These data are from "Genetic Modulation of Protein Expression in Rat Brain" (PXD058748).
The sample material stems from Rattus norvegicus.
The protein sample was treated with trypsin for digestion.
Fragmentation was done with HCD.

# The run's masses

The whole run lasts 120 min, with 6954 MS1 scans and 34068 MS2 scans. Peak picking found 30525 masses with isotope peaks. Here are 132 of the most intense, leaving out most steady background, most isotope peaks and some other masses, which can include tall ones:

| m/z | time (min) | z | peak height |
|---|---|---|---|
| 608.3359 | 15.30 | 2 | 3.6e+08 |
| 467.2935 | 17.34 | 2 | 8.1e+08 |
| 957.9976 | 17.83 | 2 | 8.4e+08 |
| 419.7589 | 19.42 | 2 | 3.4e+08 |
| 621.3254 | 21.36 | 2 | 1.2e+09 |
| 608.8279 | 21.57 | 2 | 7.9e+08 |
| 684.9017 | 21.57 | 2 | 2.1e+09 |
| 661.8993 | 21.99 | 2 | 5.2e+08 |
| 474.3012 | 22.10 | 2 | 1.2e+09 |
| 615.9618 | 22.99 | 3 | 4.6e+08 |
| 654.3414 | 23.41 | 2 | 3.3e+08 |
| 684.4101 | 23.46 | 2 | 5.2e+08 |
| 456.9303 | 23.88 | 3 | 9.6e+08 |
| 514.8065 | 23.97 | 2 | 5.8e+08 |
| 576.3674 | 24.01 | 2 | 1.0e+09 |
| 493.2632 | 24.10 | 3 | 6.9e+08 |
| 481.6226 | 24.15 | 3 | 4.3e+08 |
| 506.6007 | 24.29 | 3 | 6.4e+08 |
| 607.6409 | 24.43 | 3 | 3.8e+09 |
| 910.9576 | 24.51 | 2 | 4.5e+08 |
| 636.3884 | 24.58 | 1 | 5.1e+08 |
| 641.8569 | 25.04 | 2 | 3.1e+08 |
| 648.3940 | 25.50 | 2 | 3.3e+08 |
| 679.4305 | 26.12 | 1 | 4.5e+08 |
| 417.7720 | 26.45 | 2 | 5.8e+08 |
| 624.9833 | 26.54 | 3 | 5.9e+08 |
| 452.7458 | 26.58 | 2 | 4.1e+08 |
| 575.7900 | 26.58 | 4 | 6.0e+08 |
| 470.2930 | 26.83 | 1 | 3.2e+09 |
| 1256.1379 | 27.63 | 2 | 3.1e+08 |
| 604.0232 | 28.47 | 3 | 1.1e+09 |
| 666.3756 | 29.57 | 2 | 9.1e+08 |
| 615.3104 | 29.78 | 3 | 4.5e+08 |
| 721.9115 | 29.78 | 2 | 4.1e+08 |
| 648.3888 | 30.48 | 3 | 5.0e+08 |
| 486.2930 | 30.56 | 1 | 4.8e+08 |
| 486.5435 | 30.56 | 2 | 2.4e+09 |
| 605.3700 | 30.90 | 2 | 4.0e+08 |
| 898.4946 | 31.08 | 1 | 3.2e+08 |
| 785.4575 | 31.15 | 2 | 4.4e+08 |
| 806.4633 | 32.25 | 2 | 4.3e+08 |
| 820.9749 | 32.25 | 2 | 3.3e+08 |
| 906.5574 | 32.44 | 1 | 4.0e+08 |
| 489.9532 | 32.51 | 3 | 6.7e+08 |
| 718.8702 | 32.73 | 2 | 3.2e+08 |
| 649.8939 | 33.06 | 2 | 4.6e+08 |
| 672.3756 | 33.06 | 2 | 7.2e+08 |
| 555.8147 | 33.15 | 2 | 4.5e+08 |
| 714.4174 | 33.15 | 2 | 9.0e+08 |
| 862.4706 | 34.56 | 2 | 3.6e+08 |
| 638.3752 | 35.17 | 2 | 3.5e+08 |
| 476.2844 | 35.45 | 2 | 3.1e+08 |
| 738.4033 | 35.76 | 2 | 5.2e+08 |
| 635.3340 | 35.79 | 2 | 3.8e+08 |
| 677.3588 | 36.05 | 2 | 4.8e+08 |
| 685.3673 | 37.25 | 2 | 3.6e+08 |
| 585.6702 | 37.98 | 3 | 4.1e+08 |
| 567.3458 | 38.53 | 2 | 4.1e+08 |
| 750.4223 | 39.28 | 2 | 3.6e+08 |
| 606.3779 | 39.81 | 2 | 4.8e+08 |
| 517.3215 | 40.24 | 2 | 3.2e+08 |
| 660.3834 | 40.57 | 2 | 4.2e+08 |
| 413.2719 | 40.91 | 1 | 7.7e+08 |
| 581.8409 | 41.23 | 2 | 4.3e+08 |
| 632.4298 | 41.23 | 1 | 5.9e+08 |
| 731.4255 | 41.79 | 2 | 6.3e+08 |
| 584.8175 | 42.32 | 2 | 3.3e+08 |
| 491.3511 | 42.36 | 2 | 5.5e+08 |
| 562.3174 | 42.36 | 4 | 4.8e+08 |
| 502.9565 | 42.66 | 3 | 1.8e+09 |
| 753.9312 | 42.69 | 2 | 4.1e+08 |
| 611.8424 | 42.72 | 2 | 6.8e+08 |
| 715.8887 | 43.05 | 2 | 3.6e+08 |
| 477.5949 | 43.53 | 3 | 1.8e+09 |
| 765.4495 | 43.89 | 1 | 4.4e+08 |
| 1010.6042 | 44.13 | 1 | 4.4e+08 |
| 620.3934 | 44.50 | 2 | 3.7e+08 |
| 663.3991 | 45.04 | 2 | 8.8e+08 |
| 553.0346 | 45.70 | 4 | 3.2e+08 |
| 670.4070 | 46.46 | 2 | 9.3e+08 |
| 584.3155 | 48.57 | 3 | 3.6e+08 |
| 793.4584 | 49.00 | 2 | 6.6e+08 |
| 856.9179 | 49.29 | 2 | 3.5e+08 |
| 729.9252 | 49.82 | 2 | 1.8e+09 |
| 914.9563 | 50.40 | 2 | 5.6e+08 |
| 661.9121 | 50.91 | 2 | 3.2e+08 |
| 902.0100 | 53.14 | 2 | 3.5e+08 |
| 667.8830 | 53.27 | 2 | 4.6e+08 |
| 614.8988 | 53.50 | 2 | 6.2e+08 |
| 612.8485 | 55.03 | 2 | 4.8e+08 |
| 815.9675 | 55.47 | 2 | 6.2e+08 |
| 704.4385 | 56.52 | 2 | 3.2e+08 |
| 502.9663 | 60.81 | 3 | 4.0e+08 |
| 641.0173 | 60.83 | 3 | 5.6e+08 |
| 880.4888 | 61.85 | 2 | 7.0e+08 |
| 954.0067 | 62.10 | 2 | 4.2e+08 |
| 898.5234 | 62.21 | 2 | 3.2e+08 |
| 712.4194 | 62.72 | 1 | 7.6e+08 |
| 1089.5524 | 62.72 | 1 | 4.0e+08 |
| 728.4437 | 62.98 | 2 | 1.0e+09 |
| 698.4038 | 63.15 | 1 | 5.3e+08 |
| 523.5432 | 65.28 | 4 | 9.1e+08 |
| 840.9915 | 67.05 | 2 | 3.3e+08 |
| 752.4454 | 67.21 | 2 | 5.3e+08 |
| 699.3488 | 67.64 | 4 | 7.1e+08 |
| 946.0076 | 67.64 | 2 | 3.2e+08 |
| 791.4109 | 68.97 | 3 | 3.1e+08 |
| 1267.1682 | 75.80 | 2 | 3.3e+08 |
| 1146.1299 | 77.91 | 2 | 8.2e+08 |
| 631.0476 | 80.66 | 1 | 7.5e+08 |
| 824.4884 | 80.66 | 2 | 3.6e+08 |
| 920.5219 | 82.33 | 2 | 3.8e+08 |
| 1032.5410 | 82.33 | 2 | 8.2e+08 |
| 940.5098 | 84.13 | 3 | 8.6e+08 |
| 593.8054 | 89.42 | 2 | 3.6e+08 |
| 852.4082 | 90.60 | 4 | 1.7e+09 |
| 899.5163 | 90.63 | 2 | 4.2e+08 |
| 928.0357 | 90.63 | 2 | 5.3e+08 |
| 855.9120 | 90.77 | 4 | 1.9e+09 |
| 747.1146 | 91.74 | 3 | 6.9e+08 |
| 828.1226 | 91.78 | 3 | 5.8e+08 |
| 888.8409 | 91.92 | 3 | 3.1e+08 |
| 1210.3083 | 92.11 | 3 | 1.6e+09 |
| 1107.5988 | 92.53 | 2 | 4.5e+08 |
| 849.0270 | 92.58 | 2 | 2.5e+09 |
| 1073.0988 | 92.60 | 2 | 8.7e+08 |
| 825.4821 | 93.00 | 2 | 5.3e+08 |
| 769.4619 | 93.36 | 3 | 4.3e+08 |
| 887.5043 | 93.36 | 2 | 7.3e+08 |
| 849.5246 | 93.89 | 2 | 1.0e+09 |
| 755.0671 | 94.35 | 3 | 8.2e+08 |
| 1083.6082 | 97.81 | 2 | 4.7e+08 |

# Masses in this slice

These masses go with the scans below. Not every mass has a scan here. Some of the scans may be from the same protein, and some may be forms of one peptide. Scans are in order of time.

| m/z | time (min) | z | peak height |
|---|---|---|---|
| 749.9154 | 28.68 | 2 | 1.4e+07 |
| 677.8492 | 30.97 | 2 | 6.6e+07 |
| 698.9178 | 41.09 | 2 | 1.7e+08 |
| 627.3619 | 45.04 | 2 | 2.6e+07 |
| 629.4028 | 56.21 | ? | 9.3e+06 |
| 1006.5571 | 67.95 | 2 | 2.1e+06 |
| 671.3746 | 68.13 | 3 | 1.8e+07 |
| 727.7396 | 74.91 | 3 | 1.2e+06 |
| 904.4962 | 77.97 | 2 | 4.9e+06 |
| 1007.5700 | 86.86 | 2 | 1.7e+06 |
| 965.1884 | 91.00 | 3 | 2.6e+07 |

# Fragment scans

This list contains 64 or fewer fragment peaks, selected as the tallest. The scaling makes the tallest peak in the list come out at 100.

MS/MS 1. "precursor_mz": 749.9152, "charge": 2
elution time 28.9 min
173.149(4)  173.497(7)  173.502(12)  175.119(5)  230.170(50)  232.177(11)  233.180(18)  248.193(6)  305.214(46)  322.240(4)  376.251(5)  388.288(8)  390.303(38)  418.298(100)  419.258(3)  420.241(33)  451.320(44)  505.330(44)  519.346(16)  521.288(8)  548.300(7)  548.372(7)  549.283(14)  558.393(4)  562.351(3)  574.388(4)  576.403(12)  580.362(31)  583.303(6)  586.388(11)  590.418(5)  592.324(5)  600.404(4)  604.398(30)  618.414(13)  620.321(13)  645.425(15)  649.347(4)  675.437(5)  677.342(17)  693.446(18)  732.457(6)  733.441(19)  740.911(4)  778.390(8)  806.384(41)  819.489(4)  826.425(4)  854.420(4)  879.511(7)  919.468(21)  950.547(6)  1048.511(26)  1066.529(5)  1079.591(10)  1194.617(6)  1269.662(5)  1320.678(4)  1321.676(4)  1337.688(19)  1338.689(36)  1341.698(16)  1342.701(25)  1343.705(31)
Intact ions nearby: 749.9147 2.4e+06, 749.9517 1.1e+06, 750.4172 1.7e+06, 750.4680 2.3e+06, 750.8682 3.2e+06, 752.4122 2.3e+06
Top candidate: (tmtpro)-DEAGEIEK(tmtpro) (99%)
Protein: Synemin (Synm, G3V9G5)
Fragment annotation:
| m/z | ion |
|---|---|
| 305.214 | intact tag |
| 420.241 | b1+ |
| 451.320 | y1+ |
| 521.288 | a2+ |
| 549.283 | b2+ |
| 562.351 | y2-H2O+ |
| 580.362 | y2+ |
| 592.324 | a3+ |
| 620.321 | b3+ |
| 649.347 | a4+ |
| 675.437 | y3-H2O+ |
| 677.342 | b4+ |
| 693.446 | y3+ |
| 740.911 | parent-H2O++ |
| 778.390 | a5+ |
| 806.384 | b5+ |
| 879.511 | y5+ |
| 919.468 | b6+ |
| 950.547 | y6+ |
| 1048.511 | b7+ |
| 1079.591 | y7+ |

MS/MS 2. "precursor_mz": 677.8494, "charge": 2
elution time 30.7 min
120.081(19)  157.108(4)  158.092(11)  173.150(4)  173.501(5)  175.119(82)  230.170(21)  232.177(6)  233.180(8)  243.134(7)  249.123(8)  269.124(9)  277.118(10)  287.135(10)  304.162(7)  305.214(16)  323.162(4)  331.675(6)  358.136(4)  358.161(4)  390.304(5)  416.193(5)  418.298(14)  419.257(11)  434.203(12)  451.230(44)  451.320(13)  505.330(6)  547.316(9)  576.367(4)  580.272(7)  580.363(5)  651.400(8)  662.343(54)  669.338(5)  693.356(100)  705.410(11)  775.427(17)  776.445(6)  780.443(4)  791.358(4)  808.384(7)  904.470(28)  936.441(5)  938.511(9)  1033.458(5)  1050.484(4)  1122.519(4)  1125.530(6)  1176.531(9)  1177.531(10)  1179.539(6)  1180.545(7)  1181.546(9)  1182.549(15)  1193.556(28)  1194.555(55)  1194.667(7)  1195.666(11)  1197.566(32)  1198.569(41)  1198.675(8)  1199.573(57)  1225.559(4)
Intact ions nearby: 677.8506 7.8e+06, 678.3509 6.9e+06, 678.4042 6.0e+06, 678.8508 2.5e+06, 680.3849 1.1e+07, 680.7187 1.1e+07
Top candidate: (tmtpro)-NQDLEFER (99%)
Protein: Cytoplasmic aconitate hydratase (Aco1, Q63270)
Fragment annotation:
| m/z | ion |
|---|---|
| 120.081 | F immonium |
| 157.108 | y1-H2O+ |
| 158.092 | y1-NH3+ |
| 175.119 | y1+ |
| 243.134 | int. LE |
| 249.123 | int. EF-CO |
| 277.118 | int. EF |
| 287.135 | y2-NH3+ |
| 304.162 | y2+ |
| 305.214 | intact tag |
| 358.161 | int. DLE |
| 419.257 | b1+ |
| 434.203 | y3-NH3+ |
| 451.230 | y3+ |
| 547.316 | b2+ |
| 580.272 | y4+ |
| 662.343 | b3+ |
| 669.338 | parent-NH3++ |
| 693.356 | y5+ |
| 775.427 | b4+ |
| 791.358 | y6-NH3+ |
| 808.384 | y6+ |
| 904.470 | b5+ |
| 936.441 | y7+ |

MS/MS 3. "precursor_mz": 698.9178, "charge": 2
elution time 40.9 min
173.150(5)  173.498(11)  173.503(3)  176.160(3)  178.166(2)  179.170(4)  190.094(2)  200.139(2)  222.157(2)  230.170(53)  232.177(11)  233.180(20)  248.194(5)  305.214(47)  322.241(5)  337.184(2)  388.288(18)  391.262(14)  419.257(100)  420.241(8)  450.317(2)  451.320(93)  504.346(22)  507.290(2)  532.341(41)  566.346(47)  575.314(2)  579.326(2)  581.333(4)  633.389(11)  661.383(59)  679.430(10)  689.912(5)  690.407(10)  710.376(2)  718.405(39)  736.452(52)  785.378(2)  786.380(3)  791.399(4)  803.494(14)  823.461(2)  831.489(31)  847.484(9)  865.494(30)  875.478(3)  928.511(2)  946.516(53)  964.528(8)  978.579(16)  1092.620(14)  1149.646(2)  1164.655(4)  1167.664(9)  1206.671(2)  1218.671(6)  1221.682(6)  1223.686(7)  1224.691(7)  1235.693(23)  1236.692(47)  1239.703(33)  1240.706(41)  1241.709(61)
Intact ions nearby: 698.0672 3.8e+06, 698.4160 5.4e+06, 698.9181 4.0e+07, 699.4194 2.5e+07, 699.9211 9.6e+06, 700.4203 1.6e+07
Top candidate: (tmtpro)-NIEGIDK(tmtpro) (99%)
Protein: Protein phosphatase 1 regulatory subunit 7 (Ppp1r7, Q5HZV9)
Fragment annotation:
| m/z | ion |
|---|---|
| 305.214 | intact tag |
| 391.262 | a1+ |
| 419.257 | b1+ |
| 451.320 | y1+ |
| 504.346 | a2+ |
| 532.341 | b2+ |
| 566.346 | y2+ |
| 633.389 | a3+ |
| 661.383 | b3+ |
| 679.430 | y3+ |
| 689.912 | parent-H2O++ |
| 690.407 | parent-NH3++ |
| 718.405 | b4+ |
| 736.452 | y4+ |
| 803.494 | a5+ |
| 831.489 | b5+ |
| 847.484 | y5-H2O+ |
| 865.494 | y5+ |
| 928.511 | b6-H2O+ |
| 946.516 | b6+ |
| 978.579 | y6+ |

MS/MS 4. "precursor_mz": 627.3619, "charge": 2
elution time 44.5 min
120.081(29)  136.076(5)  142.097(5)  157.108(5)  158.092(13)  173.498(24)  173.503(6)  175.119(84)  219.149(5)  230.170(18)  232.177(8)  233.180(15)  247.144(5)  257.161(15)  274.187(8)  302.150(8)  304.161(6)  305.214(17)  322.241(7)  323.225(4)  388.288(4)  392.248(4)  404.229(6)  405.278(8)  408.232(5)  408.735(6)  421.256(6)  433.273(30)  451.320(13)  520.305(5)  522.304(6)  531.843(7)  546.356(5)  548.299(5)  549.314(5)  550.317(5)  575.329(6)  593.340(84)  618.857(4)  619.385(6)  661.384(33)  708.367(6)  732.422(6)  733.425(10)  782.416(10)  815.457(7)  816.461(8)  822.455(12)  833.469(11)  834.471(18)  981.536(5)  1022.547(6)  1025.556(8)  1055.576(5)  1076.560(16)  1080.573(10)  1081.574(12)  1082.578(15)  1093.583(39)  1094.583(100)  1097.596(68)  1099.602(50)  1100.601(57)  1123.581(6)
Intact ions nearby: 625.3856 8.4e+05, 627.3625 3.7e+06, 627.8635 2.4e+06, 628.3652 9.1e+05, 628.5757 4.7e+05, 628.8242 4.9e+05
Top candidate: (tmtpro)-QIDATFVR (99%)
Protein: Protein phosphatase 1 regulatory subunit 7 (Ppp1r7, Q5HZV9)
Fragment annotation:
| m/z | ion |
|---|---|
| 120.081 | F immonium |
| 157.108 | y1-H2O+ |
| 158.092 | y1-NH3+ |
| 175.119 | y1+ |
| 257.161 | y2-NH3+ |
| 274.187 | y2+ |
| 305.214 | intact tag |
| 404.229 | y3-NH3+ |
| 405.278 | a1+ |
| 421.256 | y3+ |
| 433.273 | b1+ |
| 522.304 | y4+ |
| 546.356 | b2+ |
| 575.329 | y5-H2O+ |
| 593.340 | y5+ |
| 661.384 | b3+ |
| 708.367 | y6+ |
| 732.422 | b4+ |
| 815.457 | b5-H2O+ |
| 816.461 | b5-H2O+ 13C |
| 833.469 | b5+ |

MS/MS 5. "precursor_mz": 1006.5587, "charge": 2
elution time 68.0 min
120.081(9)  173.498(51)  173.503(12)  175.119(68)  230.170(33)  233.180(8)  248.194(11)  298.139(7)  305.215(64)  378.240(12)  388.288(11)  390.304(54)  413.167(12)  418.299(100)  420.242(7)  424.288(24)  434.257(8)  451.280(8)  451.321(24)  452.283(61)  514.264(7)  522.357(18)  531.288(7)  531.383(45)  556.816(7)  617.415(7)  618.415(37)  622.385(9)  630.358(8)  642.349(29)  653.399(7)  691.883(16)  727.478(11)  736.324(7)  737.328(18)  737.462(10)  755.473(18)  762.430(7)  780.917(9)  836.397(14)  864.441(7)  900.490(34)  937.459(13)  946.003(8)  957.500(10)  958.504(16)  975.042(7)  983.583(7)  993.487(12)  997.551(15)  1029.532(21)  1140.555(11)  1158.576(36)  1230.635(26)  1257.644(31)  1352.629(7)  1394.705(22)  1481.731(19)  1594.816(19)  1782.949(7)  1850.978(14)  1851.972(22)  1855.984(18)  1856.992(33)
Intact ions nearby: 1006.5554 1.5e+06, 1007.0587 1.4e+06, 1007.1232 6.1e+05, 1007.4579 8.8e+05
Top candidate: (tmtpro)-ILSHVEEGNVVQLDR (99%)
Protein: Diacylglycerol kinase zeta (Dgkz, O08560)
Fragment annotation:
| m/z | ion |
|---|---|
| 175.119 | y1+ |
| 305.215 | intact tag |
| 390.304 | a1+ |
| 418.299 | b1+ |
| 514.264 | y4-NH3+ |
| 531.288 | y4+ |
| 531.383 | b2+ |
| 556.816 | b7++ |
| 618.415 | b3+ |
| 630.358 | y5+ |
| 642.349 | b9++ |
| 691.883 | b10++ |
| 727.478 | a4+ |
| 737.462 | b4-H2O+ |
| 755.473 | b4+ |
| 900.490 | y8+ |
| 983.583 | b6+ |
| 997.551 | parent-H2O++ |
| 1029.532 | y9+ |
| 1140.555 | y10-H2O+ |
| 1158.576 | y10+ |
| 1257.644 | y11+ |
| 1394.705 | y12+ |
| 1481.731 | y13+ |
| 1594.816 | y14+ |

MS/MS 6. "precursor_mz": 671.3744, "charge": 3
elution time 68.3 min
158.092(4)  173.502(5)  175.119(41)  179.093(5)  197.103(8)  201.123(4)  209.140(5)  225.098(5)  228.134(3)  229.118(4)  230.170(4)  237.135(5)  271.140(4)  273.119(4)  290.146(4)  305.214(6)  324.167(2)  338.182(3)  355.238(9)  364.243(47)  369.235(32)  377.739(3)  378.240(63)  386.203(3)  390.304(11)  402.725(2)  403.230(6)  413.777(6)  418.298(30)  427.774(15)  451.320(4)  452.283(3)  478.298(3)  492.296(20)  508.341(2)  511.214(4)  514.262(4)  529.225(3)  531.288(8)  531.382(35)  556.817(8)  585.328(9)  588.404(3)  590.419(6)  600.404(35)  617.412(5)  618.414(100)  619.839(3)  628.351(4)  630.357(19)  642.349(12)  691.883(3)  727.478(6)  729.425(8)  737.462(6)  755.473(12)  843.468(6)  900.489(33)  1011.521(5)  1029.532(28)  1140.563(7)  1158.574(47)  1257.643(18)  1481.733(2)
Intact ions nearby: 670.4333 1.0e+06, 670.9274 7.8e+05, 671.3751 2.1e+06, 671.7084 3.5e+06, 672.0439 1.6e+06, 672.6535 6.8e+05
The same neutral mass as scan 5, at another charge and at about the same time. Shared peaks include that scan's y1+, y4+, y5+, y8+, y9+, y10+, y11+ and y13+.
Top candidate: (tmtpro)-ILSHVEEGNVVQLDR (99%)
Protein: Diacylglycerol kinase zeta (Dgkz, O08560)
Fragment annotation:
| m/z | ion |
|---|---|
| 158.092 | y1-NH3+ |
| 175.119 | y1+ |
| 197.103 | int. SH-CO |
| 201.123 | int. LS |
| 209.140 | int. HV-CO |
| 225.098 | int. SH |
| 228.134 | int. VQ |
| 229.118 | int. VE |
| 237.135 | int. HV |
| 271.140 | int. GNV |
| 273.119 | y2-NH3+ |
| 290.146 | y2+ |
| 305.214 | intact tag |
| 324.167 | int. SHV |
| 338.182 | int. LSH |
| 369.235 | b4-H2O++ |
| 378.240 | b4++ |
| 386.203 | y3-NH3+ |
| 390.304 | a1+ |
| 403.230 | y3+ |
| 418.298 | b1+ |
| 427.774 | b5++ |
| 492.296 | b6++ |
| 514.262 | y4-NH3+ |
| 531.288 | y4+ |
| 531.382 | b2+ |
| 556.817 | b7++ |
| 585.328 | b8++ |
| 590.419 | a3+ |
| 600.404 | b3-H2O+ |
| 618.414 | b3+ |
| 630.357 | y5+ |
| 642.349 | b9++ |
| 691.883 | b10++ |
| 727.478 | a4+ |
| 729.425 | y6+ |
| 737.462 | b4-H2O+ |
| 755.473 | b4+ |
| 843.468 | y7+ |
| 900.489 | y8+ |
| 1011.521 | y9-H2O+ |
| 1029.532 | y9+ |
| 1140.563 | y10-H2O+ |
| 1158.574 | y10+ |
| 1257.643 | y11+ |
| 1481.733 | y13+ |

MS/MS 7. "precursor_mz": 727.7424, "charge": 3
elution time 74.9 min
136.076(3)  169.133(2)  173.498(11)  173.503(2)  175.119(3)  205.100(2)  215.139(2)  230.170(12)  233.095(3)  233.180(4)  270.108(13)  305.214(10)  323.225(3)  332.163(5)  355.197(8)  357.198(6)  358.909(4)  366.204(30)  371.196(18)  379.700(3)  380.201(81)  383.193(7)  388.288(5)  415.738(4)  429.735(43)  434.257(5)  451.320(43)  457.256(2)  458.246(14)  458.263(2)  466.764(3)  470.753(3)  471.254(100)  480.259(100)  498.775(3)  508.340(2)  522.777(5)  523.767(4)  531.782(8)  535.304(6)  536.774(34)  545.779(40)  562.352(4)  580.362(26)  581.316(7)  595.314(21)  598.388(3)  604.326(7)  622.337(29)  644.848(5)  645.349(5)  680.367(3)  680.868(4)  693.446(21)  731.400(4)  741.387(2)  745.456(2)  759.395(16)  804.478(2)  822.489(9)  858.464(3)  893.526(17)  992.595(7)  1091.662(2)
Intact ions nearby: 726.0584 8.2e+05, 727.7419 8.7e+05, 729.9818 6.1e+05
Top candidate: (tmtpro)-ETSHVTMVVAELEK(tmtpro) (99%)
Protein: E3 ubiquitin-protein transferase MAEA (Maea, Q5RKJ1)
Fragment annotation:
| m/z | ion |
|---|---|
| 205.100 | int. TM-CO |
| 233.095 | int. TM |
| 305.214 | intact tag |
| 332.163 | int. VTM |
| 371.196 | b4-H2O++ |
| 380.201 | b4++ |
| 429.735 | b5++ |
| 434.257 | b1+ |
| 451.320 | y1+ |
| 471.254 | b6-H2O++ |
| 480.259 | b6++ |
| 535.304 | b2+ |
| 536.774 | b7-H2O++ |
| 545.779 | b7++ |
| 562.352 | y2-H2O+ |
| 580.362 | y2+ |
| 595.314 | b8++ |
| 604.326 | b3-H2O+ |
| 622.337 | b3+ |
| 644.848 | b9++ |
| 645.349 | b9++ 13C |
| 680.367 | b10++ |
| 680.868 | b10++ 13C |
| 693.446 | y3+ |
| 731.400 | a4+ |
| 741.387 | b4-H2O+ |
| 759.395 | b4+ |
| 804.478 | y4-H2O+ |
| 822.489 | y4+ |
| 858.464 | b5+ |
| 893.526 | y5+ |
| 992.595 | y6+ |
| 1091.662 | y7+ |

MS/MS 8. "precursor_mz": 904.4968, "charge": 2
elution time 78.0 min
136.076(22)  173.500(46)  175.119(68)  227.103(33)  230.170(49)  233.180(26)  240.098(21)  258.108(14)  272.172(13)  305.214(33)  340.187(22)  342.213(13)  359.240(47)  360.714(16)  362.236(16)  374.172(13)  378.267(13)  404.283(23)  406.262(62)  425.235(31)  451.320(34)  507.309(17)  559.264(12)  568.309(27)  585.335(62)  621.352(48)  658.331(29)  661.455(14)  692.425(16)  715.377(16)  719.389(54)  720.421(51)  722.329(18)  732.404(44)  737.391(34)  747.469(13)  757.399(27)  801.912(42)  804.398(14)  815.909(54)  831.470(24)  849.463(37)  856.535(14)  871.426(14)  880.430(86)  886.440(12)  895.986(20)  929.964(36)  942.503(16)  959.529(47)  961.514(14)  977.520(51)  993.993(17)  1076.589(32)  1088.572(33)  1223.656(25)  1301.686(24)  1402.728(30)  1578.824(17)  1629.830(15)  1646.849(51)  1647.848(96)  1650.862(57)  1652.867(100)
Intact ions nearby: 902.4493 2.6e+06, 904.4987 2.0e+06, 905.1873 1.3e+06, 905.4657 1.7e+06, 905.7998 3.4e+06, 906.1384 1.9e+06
Top candidate: (tmtpro)-TTNVEQVFPELAR (99%)
Protein: Glycerophosphodiester phosphodiesterase domain containing 5 (Gdpd5, A0A8I6GK08)
Fragment annotation:
| m/z | ion |
|---|---|
| 175.119 | y1+ |
| 305.214 | intact tag |
| 340.187 | int. PEL |
| 342.213 | y3-NH3+ |
| 359.240 | y3+ |
| 374.172 | int. FPE |
| 378.267 | a1+ |
| 406.262 | b1+ |
| 507.309 | b2+ |
| 568.309 | y5-NH3+ |
| 585.335 | y5+ |
| 621.352 | b3+ |
| 692.425 | a4+ |
| 715.377 | y6-NH3+ |
| 720.421 | b4+ |
| 732.404 | y6+ |
| 831.470 | y7+ |
| 849.463 | b5+ |
| 895.986 | parent-NH3++ |
| 942.503 | y8-NH3+ |
| 959.529 | y8+ |
| 977.520 | b6+ |
| 1076.589 | b7+ |
| 1088.572 | y9+ |
| 1223.656 | b8+ |
| 1301.686 | y11+ |
| 1402.728 | y12+ |

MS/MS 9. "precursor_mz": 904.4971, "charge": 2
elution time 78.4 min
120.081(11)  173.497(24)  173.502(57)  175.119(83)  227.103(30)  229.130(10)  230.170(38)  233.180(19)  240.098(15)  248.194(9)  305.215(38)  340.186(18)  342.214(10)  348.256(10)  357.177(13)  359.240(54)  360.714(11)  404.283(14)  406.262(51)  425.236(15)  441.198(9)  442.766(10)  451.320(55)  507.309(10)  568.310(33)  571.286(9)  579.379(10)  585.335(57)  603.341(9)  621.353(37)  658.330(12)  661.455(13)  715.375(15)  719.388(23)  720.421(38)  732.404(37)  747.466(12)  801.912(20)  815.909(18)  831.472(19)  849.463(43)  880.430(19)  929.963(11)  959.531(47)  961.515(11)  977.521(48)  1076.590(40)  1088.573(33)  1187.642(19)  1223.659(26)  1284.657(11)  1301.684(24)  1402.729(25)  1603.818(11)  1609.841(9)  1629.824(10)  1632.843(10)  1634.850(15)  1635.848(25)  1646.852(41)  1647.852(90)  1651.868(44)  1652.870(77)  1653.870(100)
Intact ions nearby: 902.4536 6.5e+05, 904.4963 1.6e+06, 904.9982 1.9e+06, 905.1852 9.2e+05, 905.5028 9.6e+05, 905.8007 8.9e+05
Same precursor as scan 8 and at about the same time. Shared peaks include that scan's y3+, y5+, y6+, y7+, y8+, y9+, y11+ and y12+.
Top candidate: (tmtpro)-TTNVEQVFPELAR (99%)
Protein: Glycerophosphodiester phosphodiesterase domain containing 5 (Gdpd5, A0A8I6GK08)
Fragment annotation:
| m/z | ion |
|---|---|
| 120.081 | F immonium |
| 175.119 | y1+ |
| 227.103 | int. PE |
| 229.130 | y2-NH3+ |
| 305.215 | intact tag |
| 340.186 | int. PEL |
| 342.214 | y3-NH3+ |
| 357.177 | int. VEQ |
| 359.240 | y3+ |
| 406.262 | b1+ |
| 507.309 | b2+ |
| 568.310 | y5-NH3+ |
| 585.335 | y5+ |
| 603.341 | b3-H2O+ |
| 621.353 | b3+ |
| 715.375 | y6-NH3+ |
| 720.421 | b4+ |
| 732.404 | y6+ |
| 831.472 | y7+ |
| 849.463 | b5+ |
| 959.531 | y8+ |
| 977.521 | b6+ |
| 1076.590 | b7+ |
| 1088.573 | y9+ |
| 1187.642 | y10+ |
| 1223.659 | b8+ |
| 1284.657 | y11-NH3+ |
| 1301.684 | y11+ |
| 1402.729 | y12+ |

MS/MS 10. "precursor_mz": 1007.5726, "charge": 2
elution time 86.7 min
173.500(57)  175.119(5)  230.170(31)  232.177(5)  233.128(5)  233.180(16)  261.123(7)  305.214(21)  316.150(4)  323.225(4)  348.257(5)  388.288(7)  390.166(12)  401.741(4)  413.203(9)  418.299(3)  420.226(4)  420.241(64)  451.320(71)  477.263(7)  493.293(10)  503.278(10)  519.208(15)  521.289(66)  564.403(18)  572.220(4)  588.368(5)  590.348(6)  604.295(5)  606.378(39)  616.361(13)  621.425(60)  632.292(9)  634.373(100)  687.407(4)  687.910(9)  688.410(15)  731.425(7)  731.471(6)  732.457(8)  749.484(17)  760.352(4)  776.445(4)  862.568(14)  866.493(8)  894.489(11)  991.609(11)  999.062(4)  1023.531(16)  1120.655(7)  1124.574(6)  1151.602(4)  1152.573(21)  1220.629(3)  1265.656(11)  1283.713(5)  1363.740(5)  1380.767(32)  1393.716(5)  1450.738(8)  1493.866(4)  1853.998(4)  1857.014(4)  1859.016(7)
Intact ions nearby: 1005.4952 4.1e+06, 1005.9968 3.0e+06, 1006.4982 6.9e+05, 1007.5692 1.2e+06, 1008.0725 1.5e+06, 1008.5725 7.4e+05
Top candidate: (tmtpro)-DTLPYEELQGLK(tmtpro) (99%)
Protein: Serine/threonine-protein kinase Nek9 (Nek9, A0A8I6AQL7)
Fragment annotation:
| m/z | ion |
|---|---|
| 233.128 | int. PY-CO |
| 261.123 | int. PY |
| 305.214 | intact tag |
| 390.166 | int. PYE |
| 420.241 | b1+ |
| 451.320 | y1+ |
| 493.293 | a2+ |
| 503.278 | b2-H2O+ |
| 519.208 | int. PYEE |
| 521.289 | b2+ |
| 564.403 | y2+ |
| 606.378 | a3+ |
| 616.361 | b3-H2O+ |
| 621.425 | y3+ |
| 632.292 | int. PYEEL |
| 634.373 | b3+ |
| 731.425 | b4+ |
| 731.471 | y4-H2O+ |
| 732.457 | y4-NH3+ |
| 749.484 | y4+ |
| 760.352 | int. PYEELQ |
| 862.568 | y5+ |
| 866.493 | a5+ |
| 894.489 | b5+ |
| 991.609 | y6+ |
| 999.062 | parent-NH3++ |
| 1023.531 | b6+ |
| 1120.655 | y7+ |
| 1124.574 | a7+ |
| 1152.573 | b7+ |
| 1265.656 | b8+ |
| 1283.713 | y8+ |
| 1363.740 | y9-NH3+ |
| 1380.767 | y9+ |
| 1393.716 | b9+ |
| 1450.738 | b10+ |

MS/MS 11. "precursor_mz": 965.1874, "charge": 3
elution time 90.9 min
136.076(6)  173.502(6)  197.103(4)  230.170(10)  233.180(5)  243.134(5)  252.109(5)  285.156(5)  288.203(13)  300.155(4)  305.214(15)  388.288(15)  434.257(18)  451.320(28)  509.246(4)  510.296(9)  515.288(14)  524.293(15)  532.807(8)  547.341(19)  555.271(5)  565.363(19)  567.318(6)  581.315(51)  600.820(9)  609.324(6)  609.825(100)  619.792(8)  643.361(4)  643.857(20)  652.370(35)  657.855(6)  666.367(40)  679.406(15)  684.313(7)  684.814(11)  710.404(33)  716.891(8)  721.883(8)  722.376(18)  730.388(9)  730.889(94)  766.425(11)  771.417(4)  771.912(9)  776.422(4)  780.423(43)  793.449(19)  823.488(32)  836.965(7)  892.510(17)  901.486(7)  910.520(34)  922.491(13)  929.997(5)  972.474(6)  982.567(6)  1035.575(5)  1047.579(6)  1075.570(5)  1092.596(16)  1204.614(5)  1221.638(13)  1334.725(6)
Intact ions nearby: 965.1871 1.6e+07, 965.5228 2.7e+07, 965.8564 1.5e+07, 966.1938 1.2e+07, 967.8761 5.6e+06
Top candidate: (tmtpro)-ELYLSHNGIEVIEGLENNNK(tmtpro) (99%)
Protein: Protein phosphatase 1 regulatory subunit 7 (Ppp1r7, Q5HZV9)
Fragment annotation:
| m/z | ion |
|---|---|
| 136.076 | Y immonium |
| 243.134 | int. IE |
| 252.109 | int. HN |
| 285.156 | int. NGI |
| 300.155 | int. GIE |
| 305.214 | intact tag |
| 434.257 | b1+ |
| 451.320 | y1+ |
| 515.288 | b6-H2O++ |
| 524.293 | b6++ |
| 547.341 | b2+ |
| 565.363 | y2+ |
| 581.315 | b7++ |
| 600.820 | b8-H2O++ |
| 609.825 | b8++ |
| 657.855 | b9-NH3++ |
| 666.367 | b9++ |
| 679.406 | y3+ |
| 710.404 | b3+ |
| 721.883 | b10-H2O++ |
| 722.376 | b10-NH3++ |
| 730.889 | b10++ |
| 771.417 | b11-H2O++ |
| 771.912 | b11-NH3++ |
| 776.422 | y4-NH3+ |
| 780.423 | b11++ |
| 793.449 | y4+ |
| 823.488 | b4+ |
| 836.965 | b12++ |
| 892.510 | b5-H2O+ |
| 901.486 | b13++ |
| 910.520 | b5+ |
| 922.491 | y5+ |
| 929.997 | b14++ |
| 1035.575 | y6+ |
| 1047.579 | b6+ |
| 1075.570 | y7-NH3+ |
| 1092.596 | y7+ |
| 1204.614 | y8-NH3+ |
| 1221.638 | y8+ |
| 1334.725 | y9+ |

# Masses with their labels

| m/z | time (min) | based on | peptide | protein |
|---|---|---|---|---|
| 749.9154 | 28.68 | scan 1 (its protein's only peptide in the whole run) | (tmtpro)-DEAGEIEK(tmtpro) | Synm (rests on one peptide) |
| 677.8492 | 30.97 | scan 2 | (tmtpro)-NQDLEFER | Aco1 |
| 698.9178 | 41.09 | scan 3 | (tmtpro)-NIEGIDK(tmtpro) | Ppp1r7 |
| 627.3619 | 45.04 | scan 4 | (tmtpro)-QIDATFVR | Ppp1r7 |
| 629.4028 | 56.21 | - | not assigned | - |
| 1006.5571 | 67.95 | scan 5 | (tmtpro)-ILSHVEEGNVVQLDR | Dgkz |
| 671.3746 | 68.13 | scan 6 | (tmtpro)-ILSHVEEGNVVQLDR | Dgkz |
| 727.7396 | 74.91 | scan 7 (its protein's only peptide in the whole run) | (tmtpro)-ETSHVTMVVAELEK(tmtpro) | Maea (rests on one peptide) |
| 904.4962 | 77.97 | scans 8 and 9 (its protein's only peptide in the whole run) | (tmtpro)-TTNVEQVFPELAR | Gdpd5 (rests on one peptide) |
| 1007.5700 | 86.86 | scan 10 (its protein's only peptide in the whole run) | (tmtpro)-DTLPYEELQGLK(tmtpro) | Nek9 (rests on one peptide) |
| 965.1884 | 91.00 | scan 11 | (tmtpro)-ELYLSHNGIEVIEGLENNNK(tmtpro) | Ppp1r7 |

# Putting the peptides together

- Scans 3, 4 and 11: 3 peptides of Protein phosphatase 1 regulatory subunit 7 (Ppp1r7, Q5HZV9). These scans cover residues 156-162, 256-275 and 352-359 of its 360 residues.